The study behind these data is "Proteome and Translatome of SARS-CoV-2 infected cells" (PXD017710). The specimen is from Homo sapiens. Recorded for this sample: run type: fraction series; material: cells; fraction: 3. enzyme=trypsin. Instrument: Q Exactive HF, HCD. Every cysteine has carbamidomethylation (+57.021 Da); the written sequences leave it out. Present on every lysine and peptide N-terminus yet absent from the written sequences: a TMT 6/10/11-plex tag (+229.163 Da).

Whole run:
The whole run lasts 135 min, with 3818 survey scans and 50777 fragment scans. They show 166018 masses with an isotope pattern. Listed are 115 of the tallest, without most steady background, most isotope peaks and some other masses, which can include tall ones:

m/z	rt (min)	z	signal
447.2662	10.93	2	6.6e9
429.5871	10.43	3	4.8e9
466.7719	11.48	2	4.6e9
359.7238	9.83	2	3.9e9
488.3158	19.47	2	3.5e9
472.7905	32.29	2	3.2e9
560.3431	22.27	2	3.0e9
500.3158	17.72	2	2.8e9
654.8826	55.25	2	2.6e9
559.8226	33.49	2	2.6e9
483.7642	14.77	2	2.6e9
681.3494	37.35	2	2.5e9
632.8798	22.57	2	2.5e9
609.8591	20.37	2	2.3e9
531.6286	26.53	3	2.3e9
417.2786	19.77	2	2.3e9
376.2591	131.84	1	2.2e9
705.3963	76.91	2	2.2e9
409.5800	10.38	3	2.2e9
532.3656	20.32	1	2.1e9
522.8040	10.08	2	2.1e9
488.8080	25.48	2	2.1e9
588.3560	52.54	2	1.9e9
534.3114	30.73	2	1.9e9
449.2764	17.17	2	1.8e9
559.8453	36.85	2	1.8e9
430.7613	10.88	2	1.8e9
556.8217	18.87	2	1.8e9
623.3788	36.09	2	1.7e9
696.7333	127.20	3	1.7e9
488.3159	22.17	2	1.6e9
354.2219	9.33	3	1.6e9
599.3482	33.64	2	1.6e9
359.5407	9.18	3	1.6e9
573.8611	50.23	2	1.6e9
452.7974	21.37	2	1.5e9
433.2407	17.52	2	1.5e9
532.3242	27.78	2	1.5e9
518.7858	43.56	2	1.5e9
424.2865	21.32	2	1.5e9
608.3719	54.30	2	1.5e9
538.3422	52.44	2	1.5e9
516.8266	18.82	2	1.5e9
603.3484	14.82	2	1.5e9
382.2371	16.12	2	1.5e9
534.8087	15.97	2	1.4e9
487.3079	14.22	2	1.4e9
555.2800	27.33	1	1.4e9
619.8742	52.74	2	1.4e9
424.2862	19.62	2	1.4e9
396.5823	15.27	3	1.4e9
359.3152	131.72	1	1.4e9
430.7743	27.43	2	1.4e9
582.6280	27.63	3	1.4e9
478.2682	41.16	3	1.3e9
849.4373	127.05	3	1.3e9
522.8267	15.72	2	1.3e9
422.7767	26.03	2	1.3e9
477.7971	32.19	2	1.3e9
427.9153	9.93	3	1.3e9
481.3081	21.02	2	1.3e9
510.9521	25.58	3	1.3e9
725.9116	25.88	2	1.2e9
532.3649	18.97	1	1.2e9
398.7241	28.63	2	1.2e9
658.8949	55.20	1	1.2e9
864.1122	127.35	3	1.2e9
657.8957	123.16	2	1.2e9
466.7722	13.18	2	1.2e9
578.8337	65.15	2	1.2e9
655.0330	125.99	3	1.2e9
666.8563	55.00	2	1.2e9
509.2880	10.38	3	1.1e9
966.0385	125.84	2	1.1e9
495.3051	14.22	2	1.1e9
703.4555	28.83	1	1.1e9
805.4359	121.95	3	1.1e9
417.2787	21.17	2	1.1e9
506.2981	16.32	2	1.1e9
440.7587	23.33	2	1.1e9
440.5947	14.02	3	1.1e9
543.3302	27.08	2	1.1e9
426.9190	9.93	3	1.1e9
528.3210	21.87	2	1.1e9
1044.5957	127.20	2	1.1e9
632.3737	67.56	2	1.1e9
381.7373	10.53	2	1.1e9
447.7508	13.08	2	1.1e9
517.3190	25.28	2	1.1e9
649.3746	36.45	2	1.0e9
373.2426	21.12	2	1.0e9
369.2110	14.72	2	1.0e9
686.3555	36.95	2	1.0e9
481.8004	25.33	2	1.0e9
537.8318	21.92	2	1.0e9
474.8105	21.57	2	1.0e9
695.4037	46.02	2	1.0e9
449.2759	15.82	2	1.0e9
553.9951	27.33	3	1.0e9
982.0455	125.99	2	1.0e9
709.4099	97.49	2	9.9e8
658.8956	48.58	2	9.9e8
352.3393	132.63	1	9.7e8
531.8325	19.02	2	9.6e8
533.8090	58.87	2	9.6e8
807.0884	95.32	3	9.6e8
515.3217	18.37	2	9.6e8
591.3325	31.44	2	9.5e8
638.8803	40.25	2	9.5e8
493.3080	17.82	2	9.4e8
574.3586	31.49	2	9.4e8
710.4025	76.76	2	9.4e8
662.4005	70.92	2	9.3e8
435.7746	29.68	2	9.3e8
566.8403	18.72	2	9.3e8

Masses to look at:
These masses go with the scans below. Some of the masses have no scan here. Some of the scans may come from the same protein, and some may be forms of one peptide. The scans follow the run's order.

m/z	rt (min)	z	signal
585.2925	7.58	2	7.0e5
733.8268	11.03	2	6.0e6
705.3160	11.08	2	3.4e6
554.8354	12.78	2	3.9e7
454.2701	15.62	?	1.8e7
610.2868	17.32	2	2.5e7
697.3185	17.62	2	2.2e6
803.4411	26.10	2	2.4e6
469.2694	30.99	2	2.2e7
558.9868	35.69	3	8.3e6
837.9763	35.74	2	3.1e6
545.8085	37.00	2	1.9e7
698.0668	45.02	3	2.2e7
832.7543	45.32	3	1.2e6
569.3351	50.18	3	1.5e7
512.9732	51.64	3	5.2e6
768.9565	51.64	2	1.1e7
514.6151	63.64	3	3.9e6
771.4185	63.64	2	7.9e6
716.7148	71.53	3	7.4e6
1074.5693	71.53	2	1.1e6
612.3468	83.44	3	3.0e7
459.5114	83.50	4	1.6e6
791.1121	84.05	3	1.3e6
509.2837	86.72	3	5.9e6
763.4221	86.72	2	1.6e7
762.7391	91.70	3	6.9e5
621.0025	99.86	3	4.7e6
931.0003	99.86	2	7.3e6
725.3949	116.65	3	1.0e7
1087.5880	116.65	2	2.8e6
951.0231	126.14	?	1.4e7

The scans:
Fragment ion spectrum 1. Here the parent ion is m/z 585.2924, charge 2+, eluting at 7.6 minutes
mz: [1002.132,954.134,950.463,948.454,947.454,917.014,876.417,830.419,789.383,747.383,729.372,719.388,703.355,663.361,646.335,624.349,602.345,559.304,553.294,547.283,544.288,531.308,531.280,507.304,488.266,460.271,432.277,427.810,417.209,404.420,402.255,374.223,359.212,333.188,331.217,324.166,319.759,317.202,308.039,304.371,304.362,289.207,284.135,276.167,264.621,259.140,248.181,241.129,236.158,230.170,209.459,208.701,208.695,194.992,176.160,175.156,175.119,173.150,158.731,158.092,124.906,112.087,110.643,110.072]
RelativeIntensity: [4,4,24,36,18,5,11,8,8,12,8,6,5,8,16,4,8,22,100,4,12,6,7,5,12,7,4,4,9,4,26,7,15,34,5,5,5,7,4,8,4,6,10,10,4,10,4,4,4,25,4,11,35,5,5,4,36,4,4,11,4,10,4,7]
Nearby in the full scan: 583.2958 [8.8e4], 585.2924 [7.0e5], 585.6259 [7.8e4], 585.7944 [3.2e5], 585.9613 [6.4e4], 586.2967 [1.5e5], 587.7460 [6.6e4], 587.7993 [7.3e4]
Candidate: SGNASTM[Oxidation]TR
Posterior probability: 0.99
Protein: Ral GTPase-activating protein subunit alpha-1 (RALGAPA1, Q6GYQ0)
Labelled peaks:
parent-CH4SO²⁺ 553.29
y1 175.12
whole tag 230.17
b4 559.30
b5 646.34
b6 747.38
b3 488.27
y1-NH3 158.09
y2-NH3 259.14
y2 276.17
Imm-R-NH3 112.09
b6-H2O 729.37
y8-CH4SO 789.38
b7-CH4SO 830.42
a3 460.27
b1 317.20
b2 374.22
a4 531.31
a6 719.39
a1 289.21
y5-CH4SO 547.28

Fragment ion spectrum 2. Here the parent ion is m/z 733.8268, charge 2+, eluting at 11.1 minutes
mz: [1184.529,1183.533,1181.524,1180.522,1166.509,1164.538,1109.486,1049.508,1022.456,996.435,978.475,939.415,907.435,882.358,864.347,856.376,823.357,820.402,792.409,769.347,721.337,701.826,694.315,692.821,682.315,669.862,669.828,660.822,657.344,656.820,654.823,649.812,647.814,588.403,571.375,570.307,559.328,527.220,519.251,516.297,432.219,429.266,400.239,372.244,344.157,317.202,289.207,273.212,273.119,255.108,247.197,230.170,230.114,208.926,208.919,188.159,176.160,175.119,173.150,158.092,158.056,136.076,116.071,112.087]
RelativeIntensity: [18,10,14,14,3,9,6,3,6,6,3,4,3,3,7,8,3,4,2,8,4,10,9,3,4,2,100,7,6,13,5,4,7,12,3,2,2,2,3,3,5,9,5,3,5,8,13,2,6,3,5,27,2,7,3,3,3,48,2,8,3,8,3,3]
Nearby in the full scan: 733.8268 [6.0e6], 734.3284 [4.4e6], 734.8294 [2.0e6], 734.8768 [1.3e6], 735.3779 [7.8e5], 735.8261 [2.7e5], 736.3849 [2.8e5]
Candidate: SM[Oxidation]M[Oxidation]SSYSAADR
Posterior probability: 0.99
Protein: Protein SON (SON, P18583)
Labelled peaks:
y1 175.12
whole tag 230.17
a1 289.21
parent-CH4SO²⁺ 701.83
y1-NH3 158.09
Imm-Y 136.08
b1 317.20
y8 856.38
y7 769.35
y2-NH3 273.12
y3-NH3 344.16
y4 432.22
b2-CH4SO 400.24
y9-CH4SO 939.42
y6 682.32
b5-CH4SO 721.34
Imm-R-NH3 112.09
y5 519.25
internal SAA 230.11

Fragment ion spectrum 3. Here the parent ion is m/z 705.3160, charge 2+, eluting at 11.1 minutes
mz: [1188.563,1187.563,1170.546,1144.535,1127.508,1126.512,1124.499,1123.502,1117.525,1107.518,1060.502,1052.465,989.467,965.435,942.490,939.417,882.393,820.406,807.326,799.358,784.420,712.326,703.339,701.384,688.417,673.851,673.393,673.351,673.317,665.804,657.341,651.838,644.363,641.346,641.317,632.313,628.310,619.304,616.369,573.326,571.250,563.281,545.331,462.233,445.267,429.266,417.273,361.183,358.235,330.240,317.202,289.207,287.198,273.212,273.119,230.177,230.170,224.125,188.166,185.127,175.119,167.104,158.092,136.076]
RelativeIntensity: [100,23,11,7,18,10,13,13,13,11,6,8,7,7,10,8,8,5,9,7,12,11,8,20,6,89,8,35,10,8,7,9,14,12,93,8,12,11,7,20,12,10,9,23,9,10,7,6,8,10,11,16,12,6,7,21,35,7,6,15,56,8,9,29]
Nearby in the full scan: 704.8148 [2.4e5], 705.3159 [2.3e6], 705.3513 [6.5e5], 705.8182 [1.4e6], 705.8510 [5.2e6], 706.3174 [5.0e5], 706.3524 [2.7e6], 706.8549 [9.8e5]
Candidate: SM[Oxidation]M[Oxidation]SSYTADR
Posterior probability: 0.99
Protein: Protein SON (SON, P18583)
Labelled peaks:
y1 175.12
whole tag 230.17
Imm-Y 136.08
y4 462.23
a1 289.21
b1 317.20
y6 712.33
parent-CH4SO²⁺ 673.32
y1-NH3 158.09
y8-CH4SO 882.39
y2-NH3 273.12
y7 799.36
y3 361.18

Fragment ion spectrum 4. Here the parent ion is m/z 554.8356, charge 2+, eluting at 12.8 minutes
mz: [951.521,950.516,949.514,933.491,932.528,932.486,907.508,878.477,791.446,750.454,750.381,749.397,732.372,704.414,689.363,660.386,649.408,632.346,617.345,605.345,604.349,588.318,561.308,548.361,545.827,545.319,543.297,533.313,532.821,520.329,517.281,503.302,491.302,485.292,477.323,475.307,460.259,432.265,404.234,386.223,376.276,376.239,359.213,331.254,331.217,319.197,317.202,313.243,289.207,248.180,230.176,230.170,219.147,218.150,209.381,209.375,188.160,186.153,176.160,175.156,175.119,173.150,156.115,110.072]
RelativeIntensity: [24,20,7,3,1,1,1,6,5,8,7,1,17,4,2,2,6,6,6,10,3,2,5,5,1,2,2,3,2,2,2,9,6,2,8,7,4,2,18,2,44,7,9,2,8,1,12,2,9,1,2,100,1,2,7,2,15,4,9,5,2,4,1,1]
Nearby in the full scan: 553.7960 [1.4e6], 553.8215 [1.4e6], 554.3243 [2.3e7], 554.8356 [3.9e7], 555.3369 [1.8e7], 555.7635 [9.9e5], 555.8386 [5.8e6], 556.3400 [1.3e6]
Candidate: not identified

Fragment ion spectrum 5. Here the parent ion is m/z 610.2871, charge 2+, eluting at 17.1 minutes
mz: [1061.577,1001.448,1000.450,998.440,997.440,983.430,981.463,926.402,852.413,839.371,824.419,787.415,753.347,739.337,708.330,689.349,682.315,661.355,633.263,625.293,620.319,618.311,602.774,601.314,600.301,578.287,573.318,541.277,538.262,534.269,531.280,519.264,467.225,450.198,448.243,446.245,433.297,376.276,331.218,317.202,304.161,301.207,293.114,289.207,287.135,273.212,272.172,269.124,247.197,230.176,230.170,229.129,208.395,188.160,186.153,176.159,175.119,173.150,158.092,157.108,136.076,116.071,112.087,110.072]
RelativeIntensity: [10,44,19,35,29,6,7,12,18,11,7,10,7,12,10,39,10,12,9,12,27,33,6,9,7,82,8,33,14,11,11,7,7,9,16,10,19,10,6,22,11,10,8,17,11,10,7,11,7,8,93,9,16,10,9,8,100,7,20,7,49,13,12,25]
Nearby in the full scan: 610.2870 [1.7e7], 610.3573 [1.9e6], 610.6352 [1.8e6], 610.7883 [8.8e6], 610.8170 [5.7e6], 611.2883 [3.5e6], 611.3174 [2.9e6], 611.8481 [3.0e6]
Candidate: SMM[Oxidation]SAYER
Posterior probability: 0.95
Protein: Protein SON (SON, P18583)
Labelled peaks:
y1 175.12
whole tag 230.17
parent-CH4SO²⁺ 578.29
Imm-Y 136.08
b5-CH4SO 689.35
b4-CH4SO 618.31
b1 317.20
y1-NH3 158.09
b6-CH4SO 852.41
a1 289.21
b2 448.24
y4 538.26
y5 625.29
Imm-R-NH3 112.09
y2-NH3 287.14
y2 304.16
b3-CH4SO 531.28
y7-CH4SO 839.37
b4 682.32
y6-CH4SO 708.33
y3-NH3 450.20
y1-H2O 157.11
y3 467.23
b5 753.35

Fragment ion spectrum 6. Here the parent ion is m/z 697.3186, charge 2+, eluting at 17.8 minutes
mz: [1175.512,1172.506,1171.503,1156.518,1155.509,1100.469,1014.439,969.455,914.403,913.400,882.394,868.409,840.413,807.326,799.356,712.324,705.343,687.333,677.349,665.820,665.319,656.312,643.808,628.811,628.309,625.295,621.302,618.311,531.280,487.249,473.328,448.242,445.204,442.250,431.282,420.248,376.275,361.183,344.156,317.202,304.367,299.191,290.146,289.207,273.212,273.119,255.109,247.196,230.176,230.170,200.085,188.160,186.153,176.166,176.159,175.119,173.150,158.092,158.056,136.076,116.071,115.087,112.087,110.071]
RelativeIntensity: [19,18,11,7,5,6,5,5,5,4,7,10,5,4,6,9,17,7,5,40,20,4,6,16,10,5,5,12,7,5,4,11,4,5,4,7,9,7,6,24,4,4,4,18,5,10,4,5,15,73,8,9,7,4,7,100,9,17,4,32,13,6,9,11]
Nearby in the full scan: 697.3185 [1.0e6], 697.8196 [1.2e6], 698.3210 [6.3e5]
Compared with scan 3, this peptide measures about 15.99 Da lighter. The peaks in common include that scan's b1, y1, y3, y6 and y7.
Candidate: SMM[Oxidation]SSYTADR
Posterior probability: 0.95
Protein: Protein SON (SON, P18583)
Labelled peaks:
y1 175.12
whole tag 230.17
Imm-Y 136.08
b1 317.20
parent-CH4SO²⁺ 665.32
a1 289.21
b5-CH4SO 705.34
y1-NH3 158.09
b4-CH4SO 618.31
b2 448.24
y2-NH3 273.12
b6-CH4SO 868.41
y6 712.32
Imm-R-NH3 112.09
y3 361.18
b3-CH4SO 531.28
a2 420.25
y8-CH4SO 882.39
y3-NH3 344.16
y7 799.36
y5 625.30
b7-CH4SO 969.46
b6-H2O 914.40
y2 290.15
y4-NH3 445.20

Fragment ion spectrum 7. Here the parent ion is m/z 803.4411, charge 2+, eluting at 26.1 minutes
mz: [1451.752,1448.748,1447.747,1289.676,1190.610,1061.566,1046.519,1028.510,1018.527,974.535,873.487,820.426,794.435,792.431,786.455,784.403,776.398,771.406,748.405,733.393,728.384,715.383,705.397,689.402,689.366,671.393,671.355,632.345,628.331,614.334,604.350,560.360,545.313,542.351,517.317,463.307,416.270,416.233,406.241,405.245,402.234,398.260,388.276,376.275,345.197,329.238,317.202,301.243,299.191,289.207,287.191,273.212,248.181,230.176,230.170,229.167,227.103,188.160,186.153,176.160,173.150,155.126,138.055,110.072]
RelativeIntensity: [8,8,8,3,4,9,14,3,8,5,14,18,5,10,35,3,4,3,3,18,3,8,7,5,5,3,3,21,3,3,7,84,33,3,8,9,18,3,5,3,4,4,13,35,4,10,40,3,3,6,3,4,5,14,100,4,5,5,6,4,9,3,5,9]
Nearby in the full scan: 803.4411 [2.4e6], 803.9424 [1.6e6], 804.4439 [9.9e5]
Candidate: SVESTSPEPSK
Posterior probability: 0.99
Protein: Protein SON (SON, P18583)
Labelled peaks:
whole tag 230.17
y3 560.36
b1 317.20
y5 786.46
y1 376.28
b3 545.31
b4 632.35
b5 733.39
b6 820.43
b2 416.27
b8 1046.52
y6 873.49
a2 388.28
a6 792.43
y2 463.31
y8 1061.57
a3 517.32
b5-H2O 715.38
a8 1018.53
a5 705.40
a4 604.35
a1 289.21
internal PE 227.10
parent-H2O²⁺ 794.44
y4 689.40
y7 974.54
y9 1190.61
b2-H2O 398.26
y4-H2O 671.39
b4-H2O 614.33
y10 1289.68
b8-H2O 1028.51
y3-H2O 542.35

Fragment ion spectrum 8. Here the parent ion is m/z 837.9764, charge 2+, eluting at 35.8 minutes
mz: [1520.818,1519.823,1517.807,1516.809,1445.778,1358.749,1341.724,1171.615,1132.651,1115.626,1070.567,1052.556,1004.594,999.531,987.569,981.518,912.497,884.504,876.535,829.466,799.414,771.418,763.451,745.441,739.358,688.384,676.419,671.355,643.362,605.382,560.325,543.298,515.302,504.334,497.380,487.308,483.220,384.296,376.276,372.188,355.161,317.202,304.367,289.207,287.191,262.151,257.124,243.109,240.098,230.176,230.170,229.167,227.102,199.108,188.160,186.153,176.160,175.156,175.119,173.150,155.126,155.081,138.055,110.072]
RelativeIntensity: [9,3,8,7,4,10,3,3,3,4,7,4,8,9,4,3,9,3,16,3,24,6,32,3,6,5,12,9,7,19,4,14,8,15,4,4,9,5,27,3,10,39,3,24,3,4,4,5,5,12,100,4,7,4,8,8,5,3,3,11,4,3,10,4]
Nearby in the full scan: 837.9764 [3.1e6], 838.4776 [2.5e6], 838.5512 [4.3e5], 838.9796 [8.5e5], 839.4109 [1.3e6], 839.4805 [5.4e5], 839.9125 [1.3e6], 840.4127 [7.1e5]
Candidate: SPEQQLSATQK
Posterior probability: 0.99
Protein: Importin subunit alpha-5 (KPNA1, P52294)
Labelled peaks:
whole tag 230.17
b1 317.20
y5 763.45
y1 376.28
a1 289.21
b5 799.41
y3 605.38
y6 876.54
y2 504.33
b3 543.30
y4 676.42
y10 1358.75
internal PEQ 355.16
b4 671.36
internal PEQQ 483.22
b7 999.53
b6 912.50
a3 515.30
y7 1004.59
a4 643.36
internal PE 227.10
b8 1070.57
a5 771.42
y8-NH3 1115.63
internal QQ 257.12
internal PE-CO 199.11
y7-NH3 987.57
b8-H2O 1052.56
y2-NH3 487.31
parent-NH3²⁺ 829.47
a6 884.50
y8 1132.65
b7-H2O 981.52
y10-NH3 1341.72
y5-H2O 745.44
b9 1171.62

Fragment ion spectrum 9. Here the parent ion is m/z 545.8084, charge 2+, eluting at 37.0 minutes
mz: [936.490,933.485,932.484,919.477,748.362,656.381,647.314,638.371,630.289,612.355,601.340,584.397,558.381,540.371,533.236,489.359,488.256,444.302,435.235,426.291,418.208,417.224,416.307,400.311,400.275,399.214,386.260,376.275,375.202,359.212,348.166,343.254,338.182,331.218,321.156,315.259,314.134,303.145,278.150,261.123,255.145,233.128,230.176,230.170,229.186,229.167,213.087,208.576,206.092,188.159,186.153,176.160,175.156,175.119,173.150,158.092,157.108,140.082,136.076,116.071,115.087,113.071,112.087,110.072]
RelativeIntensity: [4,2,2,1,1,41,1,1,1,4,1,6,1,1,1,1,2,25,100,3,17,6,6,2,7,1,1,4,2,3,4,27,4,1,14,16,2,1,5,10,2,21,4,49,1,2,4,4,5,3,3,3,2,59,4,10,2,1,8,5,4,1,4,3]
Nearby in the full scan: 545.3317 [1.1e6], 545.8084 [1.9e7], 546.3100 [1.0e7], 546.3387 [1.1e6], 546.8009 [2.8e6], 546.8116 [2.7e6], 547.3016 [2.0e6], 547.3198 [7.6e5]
Candidate: LTPDPYR
Posterior probability: 0.98
Protein: Protein SON (SON, P18583)
Labelled peaks:
y3 435.24
y1 175.12
whole tag 230.17
b4 656.38
b1 343.25
b2 444.30
internal PY-CO 233.13
y3-NH3 418.21
a1 315.26
y2-NH3 321.16
y1-NH3 158.09
internal PY 261.12
Imm-Y 136.08
a2 416.31
y3-H2O 417.22
internal PD 213.09
y2 338.18
Imm-R-NH3 112.09
b2-H2O 426.29
y1-H2O 157.11
internal TPD 314.13
y5 647.31
y6 748.36
b4-H2O 638.37
y4-NH3 533.24
y5-NH3 630.29

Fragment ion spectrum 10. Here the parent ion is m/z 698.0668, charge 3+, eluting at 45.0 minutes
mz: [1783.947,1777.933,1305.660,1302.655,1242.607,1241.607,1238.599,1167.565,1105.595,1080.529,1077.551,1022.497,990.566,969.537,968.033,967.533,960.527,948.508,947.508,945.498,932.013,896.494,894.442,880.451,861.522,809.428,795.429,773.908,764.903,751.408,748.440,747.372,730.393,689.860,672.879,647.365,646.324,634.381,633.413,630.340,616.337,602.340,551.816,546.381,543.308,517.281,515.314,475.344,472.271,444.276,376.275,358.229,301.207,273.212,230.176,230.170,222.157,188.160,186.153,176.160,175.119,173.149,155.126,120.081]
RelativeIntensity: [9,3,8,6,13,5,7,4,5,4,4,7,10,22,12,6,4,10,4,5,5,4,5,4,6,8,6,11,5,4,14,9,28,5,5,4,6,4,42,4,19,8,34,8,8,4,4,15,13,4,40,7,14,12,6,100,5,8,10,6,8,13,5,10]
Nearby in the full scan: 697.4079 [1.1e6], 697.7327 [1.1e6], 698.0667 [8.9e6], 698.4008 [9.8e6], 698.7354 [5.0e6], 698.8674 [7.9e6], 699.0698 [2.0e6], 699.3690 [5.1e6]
Candidate: AGNASKDEIDSAVK
Posterior probability: 0.99
Protein: Tryptophan--tRNA ligase, cytoplasmic (WARS1, P23381)
Labelled peaks:
whole tag 230.17
y4 633.41
y1 376.28
b7²⁺ 551.82
b10²⁺ 730.39
b8²⁺ 616.34
y2 475.34
y5 748.44
b1 301.21
b3 472.27
a1 273.21
b11²⁺ 773.91
y7 990.57
y3 546.38
b4 543.31
b12²⁺ 809.43
b2 358.23
y6 861.52
b9²⁺ 672.88
b11-H2O²⁺ 764.90
y8 1105.60
b5 630.34
a4 515.31
a3 444.28
y13²⁺ 896.49

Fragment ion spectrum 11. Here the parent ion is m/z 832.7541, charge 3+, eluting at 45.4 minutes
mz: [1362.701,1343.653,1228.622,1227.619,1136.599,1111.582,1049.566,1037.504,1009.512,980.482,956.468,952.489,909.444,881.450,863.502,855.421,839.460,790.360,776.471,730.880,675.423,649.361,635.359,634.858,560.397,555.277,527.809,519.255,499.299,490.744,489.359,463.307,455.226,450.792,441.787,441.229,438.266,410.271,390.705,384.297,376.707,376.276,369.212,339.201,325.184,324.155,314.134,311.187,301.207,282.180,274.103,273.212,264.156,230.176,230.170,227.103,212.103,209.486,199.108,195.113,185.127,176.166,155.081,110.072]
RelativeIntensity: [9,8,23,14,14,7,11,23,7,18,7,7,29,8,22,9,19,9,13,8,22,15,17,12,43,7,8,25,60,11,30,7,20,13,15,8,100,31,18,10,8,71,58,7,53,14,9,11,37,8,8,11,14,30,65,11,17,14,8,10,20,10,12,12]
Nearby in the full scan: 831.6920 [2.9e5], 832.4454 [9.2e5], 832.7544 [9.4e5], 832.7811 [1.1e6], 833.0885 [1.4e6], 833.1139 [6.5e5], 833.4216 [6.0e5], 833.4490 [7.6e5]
Candidate: AHPNMEAGPPESGESTDALK
Posterior probability: 0.99
Protein: Caspase-4 (CASP4, P49662)
Labelled peaks:
b2 438.27
y1 376.28
whole tag 230.17
b4²⁺ 325.18
y3 560.40
b1 301.21
a2 410.27
y2 489.36
b6 909.44
b8²⁺ 519.26
b8 1037.50
y4 675.42
y6 863.50
b6²⁺ 455.23
internal AL 185.13
b7 980.48
b5²⁺ 390.71
internal PN 212.10
b4 649.36
internal PPE 324.16
y9 1136.60
y5 776.47
Imm-H 110.07
internal GP 155.08
internal PE 227.10
a1 273.21
y8 1049.57
b7²⁺ 490.74
internal PP 195.11
y11 1362.70
internal PES 314.13
internal PE-CO 199.11
a6 881.45
internal ESG 274.10
a8 1009.51
a7 952.49

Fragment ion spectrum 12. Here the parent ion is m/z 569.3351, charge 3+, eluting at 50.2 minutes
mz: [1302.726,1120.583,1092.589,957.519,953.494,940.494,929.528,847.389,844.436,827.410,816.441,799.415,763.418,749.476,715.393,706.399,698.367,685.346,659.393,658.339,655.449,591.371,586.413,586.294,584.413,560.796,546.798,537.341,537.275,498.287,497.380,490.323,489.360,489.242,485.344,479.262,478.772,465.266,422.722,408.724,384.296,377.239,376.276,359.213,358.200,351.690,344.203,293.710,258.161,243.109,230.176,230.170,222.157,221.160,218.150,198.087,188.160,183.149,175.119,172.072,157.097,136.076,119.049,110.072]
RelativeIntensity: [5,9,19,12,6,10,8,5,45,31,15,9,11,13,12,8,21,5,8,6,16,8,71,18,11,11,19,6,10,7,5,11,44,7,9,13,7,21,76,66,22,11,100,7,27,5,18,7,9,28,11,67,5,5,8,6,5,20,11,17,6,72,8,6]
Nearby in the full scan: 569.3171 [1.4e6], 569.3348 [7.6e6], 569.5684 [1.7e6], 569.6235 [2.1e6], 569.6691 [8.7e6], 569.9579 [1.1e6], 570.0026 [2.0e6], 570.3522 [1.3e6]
Candidate: ERAEEIYPIK
Posterior probability: 0.99
Protein: Caspase-4 (CASP4, P49662)
Labelled peaks:
y1 376.28
b5²⁺ 422.72
Imm-Y 136.08
y3 586.41
whole tag 230.17
b5 844.44
y2 489.36
b5-NH3 827.41
b4²⁺ 358.20
b4-NH3 698.37
a7 1092.59
a5 816.44
b6²⁺ 479.26
y4 749.48
b6 957.52
b4 715.39
b7²⁺ 560.80
b6-NH3 940.49
b2²⁺ 258.16
b7 1120.58
a6 929.53
b2-NH3 498.29
y3²⁺ 293.71
b1 359.21

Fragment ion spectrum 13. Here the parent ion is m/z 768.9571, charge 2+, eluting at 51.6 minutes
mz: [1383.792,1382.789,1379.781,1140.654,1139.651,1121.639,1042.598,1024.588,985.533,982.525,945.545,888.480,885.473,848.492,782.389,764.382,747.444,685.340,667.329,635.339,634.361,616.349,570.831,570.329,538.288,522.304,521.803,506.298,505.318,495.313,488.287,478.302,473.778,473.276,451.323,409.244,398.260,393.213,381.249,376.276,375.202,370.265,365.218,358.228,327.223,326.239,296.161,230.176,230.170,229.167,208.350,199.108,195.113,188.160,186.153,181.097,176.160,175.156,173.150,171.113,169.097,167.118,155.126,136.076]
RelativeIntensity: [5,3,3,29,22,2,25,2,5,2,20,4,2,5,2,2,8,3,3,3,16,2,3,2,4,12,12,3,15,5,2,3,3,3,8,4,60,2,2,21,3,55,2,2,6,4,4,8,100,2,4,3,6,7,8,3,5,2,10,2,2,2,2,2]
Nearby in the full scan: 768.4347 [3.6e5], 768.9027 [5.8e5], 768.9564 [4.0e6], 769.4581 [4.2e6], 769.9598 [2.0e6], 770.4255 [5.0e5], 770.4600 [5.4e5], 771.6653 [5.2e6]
Candidate: PAPPPTIEEK
Posterior probability: 0.99
Protein: Protein SON (SON, P18583)
Labelled peaks:
whole tag 230.17
b2 398.26
a2 370.27
y8 isotope 1140.65
y7 1042.60
y8 1139.65
y1 376.28
y6 945.55
y3 634.36
y2 505.32
y7²⁺ isotope 522.30
y7²⁺ 521.80
y4 747.44
b1 327.22
internal PP 195.11
y5 848.49
b3 495.31
internal PPTIE 538.29
internal PPT 296.16
internal PPTI 409.24
internal PT 199.11
y6²⁺ isotope 473.78
y6²⁺ 473.28
internal PPTIEE 667.33
internal PPPTI 506.30
internal PPPTIE 635.34
internal PT-H2O 181.10
y8-H2O 1121.64
internal PP-CO 167.12
y3-H2O 616.35
y2-NH3 488.29
internal PPPT 393.21
y7-H2O 1024.59
internal AP 169.10
y8²⁺ 570.33
internal PT-CO 171.11

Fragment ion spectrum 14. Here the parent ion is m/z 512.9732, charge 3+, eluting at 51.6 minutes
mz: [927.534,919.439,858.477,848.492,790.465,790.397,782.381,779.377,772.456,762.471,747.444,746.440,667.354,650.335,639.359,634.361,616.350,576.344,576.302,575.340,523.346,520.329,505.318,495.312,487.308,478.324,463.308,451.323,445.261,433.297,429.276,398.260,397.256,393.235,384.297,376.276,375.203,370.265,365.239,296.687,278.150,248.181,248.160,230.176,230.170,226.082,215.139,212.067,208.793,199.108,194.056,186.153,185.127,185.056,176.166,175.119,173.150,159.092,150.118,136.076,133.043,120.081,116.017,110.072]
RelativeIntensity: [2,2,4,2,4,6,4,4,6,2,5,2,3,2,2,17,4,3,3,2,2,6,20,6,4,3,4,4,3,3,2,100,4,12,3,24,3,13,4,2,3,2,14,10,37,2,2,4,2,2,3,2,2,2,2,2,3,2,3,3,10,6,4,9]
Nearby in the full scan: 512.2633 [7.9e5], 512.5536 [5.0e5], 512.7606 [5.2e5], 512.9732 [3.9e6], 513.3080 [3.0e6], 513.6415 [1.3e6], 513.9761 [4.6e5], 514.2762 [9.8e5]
The same neutral mass as scan 13, at another charge and at about the same time. The peaks in common include that scan's b2, b3, y1, y2, y3, y4 and y5.
Candidate: PAPPPTIEEK
Posterior probability: 0.99
Protein: Protein SON (SON, P18583)
Labelled peaks:
b2 398.26
whole tag 230.17
y1 376.28
y2 505.32
y3 634.36
a2 370.27
b3 495.31
b6-H2O 772.46
y4 747.44
y3-H2O 616.35
b6 790.47
y2-H2O 487.31
y5 848.49
a6 762.47
internal TI 215.14
y6-H2O 927.53
internal PT 199.11

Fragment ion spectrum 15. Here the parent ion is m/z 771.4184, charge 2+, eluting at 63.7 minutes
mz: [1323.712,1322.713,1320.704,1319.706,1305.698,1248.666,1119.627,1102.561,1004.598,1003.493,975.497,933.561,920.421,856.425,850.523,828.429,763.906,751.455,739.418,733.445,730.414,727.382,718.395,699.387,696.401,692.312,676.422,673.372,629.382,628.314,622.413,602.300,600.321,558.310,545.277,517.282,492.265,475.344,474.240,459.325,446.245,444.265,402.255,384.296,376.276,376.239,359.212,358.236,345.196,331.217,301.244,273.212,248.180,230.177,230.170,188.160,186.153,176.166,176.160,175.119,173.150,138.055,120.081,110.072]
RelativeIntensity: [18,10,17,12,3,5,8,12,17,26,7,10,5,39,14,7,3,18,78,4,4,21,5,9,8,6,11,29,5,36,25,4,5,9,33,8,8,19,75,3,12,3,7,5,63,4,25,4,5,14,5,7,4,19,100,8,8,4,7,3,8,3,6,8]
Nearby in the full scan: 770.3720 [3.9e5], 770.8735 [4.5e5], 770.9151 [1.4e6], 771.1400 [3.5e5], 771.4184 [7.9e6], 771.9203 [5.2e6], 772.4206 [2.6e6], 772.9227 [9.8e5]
Candidate: EDAM[Oxidation]VEFVK
Posterior probability: 0.99
Protein: Golgi resident protein GCP60 (ACBD3, Q9H3P7)
Labelled peaks:
whole tag 230.17
parent-CH4SO²⁺ 739.42
b2 474.24
y1 376.28
b6-CH4SO 856.43
b4-CH4SO 628.31
b3 545.28
b7-CH4SO 1003.49
y3 622.41
b1 359.21
b5-CH4SO 727.38
y2 475.34
y4 751.46
y7-CH4SO 1004.60
a1 331.22
y5 850.52
b8-CH4SO 1102.56
a2 446.25
y6-CH4SO 933.56
a3 517.28
y8-CH4SO 1119.63
b4 692.31
Imm-F 120.08
b6 920.42
y4-H2O 733.45

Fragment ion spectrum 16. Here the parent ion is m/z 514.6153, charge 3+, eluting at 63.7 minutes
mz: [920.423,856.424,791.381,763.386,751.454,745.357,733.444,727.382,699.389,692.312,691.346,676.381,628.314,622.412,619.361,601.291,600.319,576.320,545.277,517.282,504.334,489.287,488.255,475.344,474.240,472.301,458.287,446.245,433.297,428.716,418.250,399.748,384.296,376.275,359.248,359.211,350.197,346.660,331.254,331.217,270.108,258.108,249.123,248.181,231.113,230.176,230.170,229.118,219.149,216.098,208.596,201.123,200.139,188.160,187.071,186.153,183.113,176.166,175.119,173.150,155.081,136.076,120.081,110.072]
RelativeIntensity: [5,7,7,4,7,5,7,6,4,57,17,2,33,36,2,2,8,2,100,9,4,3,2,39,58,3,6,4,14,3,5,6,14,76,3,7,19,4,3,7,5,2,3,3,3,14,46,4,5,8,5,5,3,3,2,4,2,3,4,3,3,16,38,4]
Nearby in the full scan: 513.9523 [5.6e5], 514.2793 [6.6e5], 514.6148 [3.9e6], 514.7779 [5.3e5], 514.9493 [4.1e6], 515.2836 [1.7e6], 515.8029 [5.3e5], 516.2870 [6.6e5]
Same neutral mass as scan 15, at another charge and at about the same time. The peaks in common include scan 15's b2, b3, b4, b6, y1, y2, y3 and y4.
Candidate: EDAM[Oxidation]VEFVK
Posterior probability: 0.99
Protein: Golgi resident protein GCP60 (ACBD3, Q9H3P7)
Labelled peaks:
b3 545.28
y1 376.28
b2 474.24
b4 692.31
whole tag 230.17
y2 475.34
Imm-F 120.08
y3 622.41
b4-CH4SO 628.31
a3 517.28
y4-H2O 733.44
b5 791.38
b6-CH4SO 856.42
b1 359.21
y4 751.45
a1 331.22
b5-CH4SO 727.38
internal VE-CO 201.12
b6 920.42
internal VE 229.12
a5 763.39
a2 446.25
y1-NH3 359.25
internal DA 187.07

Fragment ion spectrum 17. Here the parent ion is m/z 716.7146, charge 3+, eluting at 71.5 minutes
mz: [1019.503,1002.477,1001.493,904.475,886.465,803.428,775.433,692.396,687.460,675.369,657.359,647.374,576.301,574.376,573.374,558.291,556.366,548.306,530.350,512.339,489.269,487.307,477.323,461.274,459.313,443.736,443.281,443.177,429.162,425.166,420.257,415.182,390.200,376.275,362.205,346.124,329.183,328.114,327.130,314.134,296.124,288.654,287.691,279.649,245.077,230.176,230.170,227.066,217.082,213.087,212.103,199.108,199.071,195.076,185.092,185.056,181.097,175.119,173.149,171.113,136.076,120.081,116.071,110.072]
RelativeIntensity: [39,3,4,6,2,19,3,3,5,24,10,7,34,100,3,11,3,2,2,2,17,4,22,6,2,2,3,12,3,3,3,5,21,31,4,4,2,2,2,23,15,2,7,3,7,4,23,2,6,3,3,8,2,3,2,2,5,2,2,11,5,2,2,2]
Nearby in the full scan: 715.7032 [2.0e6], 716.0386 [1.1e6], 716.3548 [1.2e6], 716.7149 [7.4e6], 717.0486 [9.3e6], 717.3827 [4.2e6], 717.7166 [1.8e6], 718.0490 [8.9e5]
Candidate: CVSVQTDPTDEIPTK
Posterior probability: 0.99
Protein: Protein SON (SON, P18583)
Labelled peaks:
y3 574.38
b7 1019.50
b3 576.30
y1 376.28
b4 675.37
whole tag 230.17
internal TDP 314.13
y2 477.32
b1 390.20
b5 803.43
b2 489.27
internal TDP-H2O 296.12
internal PTDE 443.18
b3-H2O 558.29
internal PT-CO 171.11
b4-H2O 657.36
internal PT 199.11
y3²⁺ 287.69
internal DE 245.08
a4 647.37
b6 904.48
a2 461.27
internal TD 217.08
internal PT-H2O 181.10
internal TDPT 415.18
y4 687.46
a1 362.21
b7-H2O 1001.49
internal TDE 346.12
y3-H2O 556.37
a5 775.43
internal DPTD 429.16
internal DP 213.09
b7-NH3 1002.48
b6-H2O 886.47
y2-H2O 459.31
internal VQT 329.18
internal DP-CO 185.09
a3 548.31
internal TDE-H2O 328.11
internal DE-H2O 227.07
internal TD-H2O 199.07

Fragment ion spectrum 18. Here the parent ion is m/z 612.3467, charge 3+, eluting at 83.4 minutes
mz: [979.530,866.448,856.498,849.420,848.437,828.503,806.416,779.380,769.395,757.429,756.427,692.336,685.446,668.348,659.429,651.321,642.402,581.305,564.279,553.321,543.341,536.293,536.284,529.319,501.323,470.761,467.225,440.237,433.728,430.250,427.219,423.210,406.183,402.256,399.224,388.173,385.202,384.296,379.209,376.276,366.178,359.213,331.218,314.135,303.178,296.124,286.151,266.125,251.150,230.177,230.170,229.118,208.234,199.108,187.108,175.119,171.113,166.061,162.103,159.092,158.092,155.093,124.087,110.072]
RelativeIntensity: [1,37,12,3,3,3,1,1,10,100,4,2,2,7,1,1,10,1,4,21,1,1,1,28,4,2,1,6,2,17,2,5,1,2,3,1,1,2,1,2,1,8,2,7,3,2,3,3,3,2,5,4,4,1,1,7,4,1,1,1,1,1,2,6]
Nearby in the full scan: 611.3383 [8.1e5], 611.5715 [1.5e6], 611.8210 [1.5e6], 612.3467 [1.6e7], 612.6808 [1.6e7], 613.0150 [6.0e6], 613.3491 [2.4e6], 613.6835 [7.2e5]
Candidate: EAVLDVIPTDIHQR
Posterior probability: 0.99
Protein: Fructose-1,6-bisphosphatase 1 (FBP1, P09467)
Labelled peaks:
b5 757.43
y7 866.45
b3 529.32
y4 553.32
b2 430.25
b6 856.50
b4 642.40
y6 769.40
b1 359.21
y5 668.35
y1 175.12
internal PTD 314.14
y3 440.24
Imm-H 110.07
y3-NH3 423.21
whole tag 230.17
a3 501.32
internal AV 171.11
internal LD 229.12
internal PTDIH 564.28
y2 303.18
internal HQ 266.13
y2-NH3 286.15
y7-H2O 848.44
internal IH 251.15
a6 828.50
y7-NH3 849.42
internal AVLD 399.22
a2 402.26
a1 331.22
y7²⁺ 433.73
internal PTDIHQ 692.34
internal IPTD 427.22
internal PTD-H2O 296.12
internal IHQ 379.21
y6²⁺ 385.20
internal DIH 366.18
y8 979.53
y4-NH3 536.29
y1-NH3 158.09
y5-NH3 651.32
internal PT 199.11
internal TDIH 467.23

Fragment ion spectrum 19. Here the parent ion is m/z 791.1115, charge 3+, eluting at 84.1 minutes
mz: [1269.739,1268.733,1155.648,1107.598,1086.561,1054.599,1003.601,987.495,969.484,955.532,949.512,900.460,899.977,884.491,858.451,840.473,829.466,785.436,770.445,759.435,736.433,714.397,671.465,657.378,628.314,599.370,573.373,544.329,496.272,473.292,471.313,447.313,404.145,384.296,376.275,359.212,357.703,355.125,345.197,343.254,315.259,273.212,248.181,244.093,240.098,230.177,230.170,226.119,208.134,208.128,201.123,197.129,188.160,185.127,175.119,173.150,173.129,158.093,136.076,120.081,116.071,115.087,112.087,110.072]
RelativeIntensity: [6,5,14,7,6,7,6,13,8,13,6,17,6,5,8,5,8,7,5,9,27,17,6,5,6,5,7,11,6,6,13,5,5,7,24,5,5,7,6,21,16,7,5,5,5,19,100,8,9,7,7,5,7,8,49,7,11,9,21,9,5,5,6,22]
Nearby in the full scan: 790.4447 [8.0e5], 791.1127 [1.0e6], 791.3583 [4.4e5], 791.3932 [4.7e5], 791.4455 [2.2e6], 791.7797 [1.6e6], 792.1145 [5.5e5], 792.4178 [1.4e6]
Candidate: IQQDADSVITVGRGEVVTVR
Posterior probability: 0.99
Protein: Golgi resident protein GCP60 (ACBD3, Q9H3P7)
Labelled peaks:
whole tag 230.17
y1 175.12
y14²⁺ 736.43
b1 343.25
b6 900.46
b4 714.40
a1 315.26
y11-NH3 1155.65
y9-NH3 955.53
b7 987.50
b2 471.31
internal TV-CO 173.13
y1-NH3 158.09
y7 759.44
y16²⁺ 829.47
b7-H2O 969.48
y10-NH3 1054.60
b5 785.44
y5 573.37
internal TV 201.12
b8 1086.56
b16²⁺ 949.51
Imm-R-NH3 112.09
b15²⁺ 899.98
y12-NH3 isotope 1269.74
y12-NH3 1268.73
b3 599.37
internal QD 244.09

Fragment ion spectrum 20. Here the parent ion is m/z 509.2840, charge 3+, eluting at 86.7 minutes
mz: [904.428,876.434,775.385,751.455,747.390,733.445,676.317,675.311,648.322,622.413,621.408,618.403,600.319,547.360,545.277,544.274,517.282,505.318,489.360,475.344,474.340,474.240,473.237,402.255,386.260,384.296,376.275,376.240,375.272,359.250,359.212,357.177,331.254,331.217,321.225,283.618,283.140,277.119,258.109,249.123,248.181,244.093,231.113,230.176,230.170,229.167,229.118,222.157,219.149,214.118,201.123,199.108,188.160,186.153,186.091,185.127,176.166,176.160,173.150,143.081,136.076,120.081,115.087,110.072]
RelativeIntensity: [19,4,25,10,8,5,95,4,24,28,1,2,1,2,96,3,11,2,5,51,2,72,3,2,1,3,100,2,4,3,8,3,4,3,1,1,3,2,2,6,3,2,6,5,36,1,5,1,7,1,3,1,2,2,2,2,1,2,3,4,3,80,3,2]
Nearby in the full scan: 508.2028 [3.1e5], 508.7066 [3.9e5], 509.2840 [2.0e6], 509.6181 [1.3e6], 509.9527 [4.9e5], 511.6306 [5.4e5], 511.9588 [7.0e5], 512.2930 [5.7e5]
Relative to scan 15, the neutral mass is about 15.99 Da lighter. Shared peaks include that scan's b1, b2, b3, y1, y2, y3 and y4. Shifted by that mass: that scan's b4 to 676.32, b6 to 904.43.
Candidate: EDAMVEFVK
Posterior probability: 0.99
Protein: Golgi resident protein GCP60 (ACBD3, Q9H3P7)
Labelled peaks:
y1 376.28
b3 545.28
b4 676.32
Imm-F 120.08
b2 474.24
y2 475.34
whole tag 230.17
y3 622.41
b5 775.39
a4 648.32
b6 904.43
a3 517.28
y4 751.46
a5 747.39
b1 359.21
internal EF-CO 249.12
y4-H2O 733.45
internal VE 229.12
a6 876.43
internal VE-CO 201.12
a1 331.22
y1-NH3 359.25
internal EF 277.12

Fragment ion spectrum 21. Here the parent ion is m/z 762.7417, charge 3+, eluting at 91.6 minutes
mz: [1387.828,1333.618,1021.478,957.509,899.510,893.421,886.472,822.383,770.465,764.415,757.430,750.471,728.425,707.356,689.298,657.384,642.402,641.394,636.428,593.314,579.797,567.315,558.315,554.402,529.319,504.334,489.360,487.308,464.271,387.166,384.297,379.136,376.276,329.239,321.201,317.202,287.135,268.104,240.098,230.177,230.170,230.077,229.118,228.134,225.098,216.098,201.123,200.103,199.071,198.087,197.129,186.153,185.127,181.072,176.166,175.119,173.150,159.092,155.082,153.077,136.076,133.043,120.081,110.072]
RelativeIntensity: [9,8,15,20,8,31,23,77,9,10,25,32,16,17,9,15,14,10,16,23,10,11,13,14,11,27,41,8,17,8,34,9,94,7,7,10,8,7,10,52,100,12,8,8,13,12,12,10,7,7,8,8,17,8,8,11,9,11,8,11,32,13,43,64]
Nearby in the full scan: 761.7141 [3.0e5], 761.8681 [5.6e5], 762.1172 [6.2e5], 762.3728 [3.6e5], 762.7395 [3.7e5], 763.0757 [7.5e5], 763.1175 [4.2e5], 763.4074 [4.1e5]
Candidate: none found

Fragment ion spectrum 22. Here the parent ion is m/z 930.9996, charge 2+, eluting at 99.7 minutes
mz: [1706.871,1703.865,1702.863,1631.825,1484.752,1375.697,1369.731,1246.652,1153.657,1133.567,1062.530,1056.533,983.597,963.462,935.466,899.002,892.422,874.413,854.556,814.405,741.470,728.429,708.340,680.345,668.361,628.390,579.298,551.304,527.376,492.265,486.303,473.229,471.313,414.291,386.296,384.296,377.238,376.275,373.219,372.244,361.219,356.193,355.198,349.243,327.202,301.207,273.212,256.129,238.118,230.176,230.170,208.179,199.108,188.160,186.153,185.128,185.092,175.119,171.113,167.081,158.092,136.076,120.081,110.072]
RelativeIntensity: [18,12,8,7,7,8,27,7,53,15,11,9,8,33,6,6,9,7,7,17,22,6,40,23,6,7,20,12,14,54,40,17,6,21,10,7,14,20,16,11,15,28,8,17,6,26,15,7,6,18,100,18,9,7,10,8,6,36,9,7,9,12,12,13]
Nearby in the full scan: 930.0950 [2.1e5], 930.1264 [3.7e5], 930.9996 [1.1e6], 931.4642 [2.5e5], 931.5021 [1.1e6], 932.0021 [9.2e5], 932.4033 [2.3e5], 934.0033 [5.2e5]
Candidate: FDSEPSAVALELPTR
Posterior probability: 0.99
Protein: Protein SON (SON, P18583)
Labelled peaks:
whole tag 230.17
b2 492.27
y11 1153.66
b4 708.34
y4 486.30
y1 175.12
b7 963.46
y3-NH3 356.19
y13 1369.73
a4 680.35
b3 579.30
a1 349.24
y3 373.22
b9 1133.57
b1 377.24
a3 551.30
Imm-F 120.08
b8 1062.53
y1-NH3 158.09
b6 892.42
internal PT 199.11
internal AV 171.11
b11 1375.70
internal PSAV 355.20
internal AL 185.13
b10 1246.65
y14 1484.75
internal PSA 256.13
internal PS-H2O 167.08
b6-H2O 874.41
internal PS 185.09
internal PSA-H2O 238.12
a7 935.47
y6 728.43

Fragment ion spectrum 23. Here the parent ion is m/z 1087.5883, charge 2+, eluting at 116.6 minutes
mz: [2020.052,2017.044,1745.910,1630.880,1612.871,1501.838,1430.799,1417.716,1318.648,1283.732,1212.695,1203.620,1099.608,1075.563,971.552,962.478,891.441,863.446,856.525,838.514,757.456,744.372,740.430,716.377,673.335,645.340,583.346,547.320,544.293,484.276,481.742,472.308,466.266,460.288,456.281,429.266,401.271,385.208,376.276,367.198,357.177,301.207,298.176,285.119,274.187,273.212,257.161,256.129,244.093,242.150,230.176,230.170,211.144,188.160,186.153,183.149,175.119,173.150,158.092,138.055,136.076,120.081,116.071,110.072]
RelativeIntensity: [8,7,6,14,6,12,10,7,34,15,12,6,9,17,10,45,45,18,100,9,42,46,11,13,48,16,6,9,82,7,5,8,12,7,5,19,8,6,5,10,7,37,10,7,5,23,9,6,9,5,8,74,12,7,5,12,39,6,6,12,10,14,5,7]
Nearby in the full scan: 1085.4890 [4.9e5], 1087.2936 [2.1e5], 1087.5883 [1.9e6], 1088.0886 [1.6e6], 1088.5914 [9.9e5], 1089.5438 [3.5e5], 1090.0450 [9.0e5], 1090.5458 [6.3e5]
Candidate: AQDEAFALQDVPLSSVVR
Posterior probability: 0.99
Protein: Large ribosomal subunit protein uL11m (MRPL11, Q9Y3B7)
Labelled peaks:
y8 856.53
b3 544.29
whole tag 230.17
b4 673.34
b5 744.37
b6 891.44
b7 962.48
y7 757.46
y1 175.12
b1 301.21
b10 1318.65
a1 273.21
b2 429.27
a6 863.45
b8 1075.56
a4 645.34
y12 1283.73
Imm-F 120.08
y15 1630.88
a5 716.38
internal PL-CO 183.15
internal PL 211.14
y11 1212.70
y14 1501.84
y7-NH3 740.43
internal PLS 298.18
y9 971.55
y13 1430.80
y8-H2O 838.51
internal QD 244.09
y10 1099.61
y2-NH3 257.16
y5 547.32
a2 401.27
internal LQD 357.18
b11 1417.72
internal PLSSV 484.28
y4 460.29
b9 1203.62
y15-H2O 1612.87
y1-NH3 158.09
internal PLSS 385.21
internal PLSSVV 583.35
y16 1745.91
y2 274.19
internal LQ 242.15

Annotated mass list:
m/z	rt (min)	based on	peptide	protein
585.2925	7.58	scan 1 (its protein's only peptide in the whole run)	SGNASTM[Oxidation]TR	RALGAPA1 (rests on one peptide)
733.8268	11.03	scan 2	SM[Oxidation]M[Oxidation]SSYSAADR	SON
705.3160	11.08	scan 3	SM[Oxidation]M[Oxidation]SSYTADR	SON
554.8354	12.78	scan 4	no label	-
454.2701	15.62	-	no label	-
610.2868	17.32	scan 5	SMM[Oxidation]SAYER	SON
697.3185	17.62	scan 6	SMM[Oxidation]SSYTADR	SON
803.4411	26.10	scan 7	SVESTSPEPSK	SON
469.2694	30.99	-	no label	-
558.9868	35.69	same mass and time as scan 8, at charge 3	SPEQQLSATQK	KPNA1
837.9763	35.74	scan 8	SPEQQLSATQK	KPNA1
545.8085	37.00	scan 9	LTPDPYR	SON
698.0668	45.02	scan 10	AGNASKDEIDSAVK	WARS1
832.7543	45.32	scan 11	AHPNMEAGPPESGESTDALK	CASP4
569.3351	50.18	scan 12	ERAEEIYPIK	CASP4
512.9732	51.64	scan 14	PAPPPTIEEK	SON
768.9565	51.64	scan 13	PAPPPTIEEK	SON
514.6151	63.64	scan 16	EDAM[Oxidation]VEFVK	ACBD3
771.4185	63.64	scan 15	EDAM[Oxidation]VEFVK	ACBD3
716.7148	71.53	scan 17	CVSVQTDPTDEIPTK	SON
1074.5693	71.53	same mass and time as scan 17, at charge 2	CVSVQTDPTDEIPTK	SON
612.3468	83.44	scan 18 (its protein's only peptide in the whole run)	EAVLDVIPTDIHQR	FBP1 (rests on one peptide)
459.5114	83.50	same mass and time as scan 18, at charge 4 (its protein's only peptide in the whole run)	EAVLDVIPTDIHQR	FBP1 (rests on one peptide)
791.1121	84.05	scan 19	IQQDADSVITVGRGEVVTVR	ACBD3
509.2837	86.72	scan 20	EDAMVEFVK	ACBD3
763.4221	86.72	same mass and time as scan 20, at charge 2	EDAMVEFVK	ACBD3
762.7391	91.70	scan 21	no label	-
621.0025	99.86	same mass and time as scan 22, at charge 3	FDSEPSAVALELPTR	SON
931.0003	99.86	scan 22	FDSEPSAVALELPTR	SON
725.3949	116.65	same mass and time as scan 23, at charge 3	AQDEAFALQDVPLSSVVR	MRPL11
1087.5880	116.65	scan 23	AQDEAFALQDVPLSSVVR	MRPL11
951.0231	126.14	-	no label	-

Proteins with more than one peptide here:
- Scans 2, 3, 5, 6, 7, 9, 13, 14, 17 and 22: 8 peptides of Protein SON (SON, P18583). These scans cover residues 92-106, 158-172, 278-288, 958-964, 1032-1039, 1091-1101, 1113-1122 and 2083-2092 of its 2426 residues.
- Scans 11 and 12: 2 peptides of Caspase-4 (CASP4, P49662). These scans cover residues 88-107 and 120-129 of its 377 residues.
- Scans 15, 16, 19 and 20: 2 peptides of Golgi resident protein GCP60 (ACBD3, Q9H3P7). These scans cover residues 155-163 and 387-406 of its 528 residues.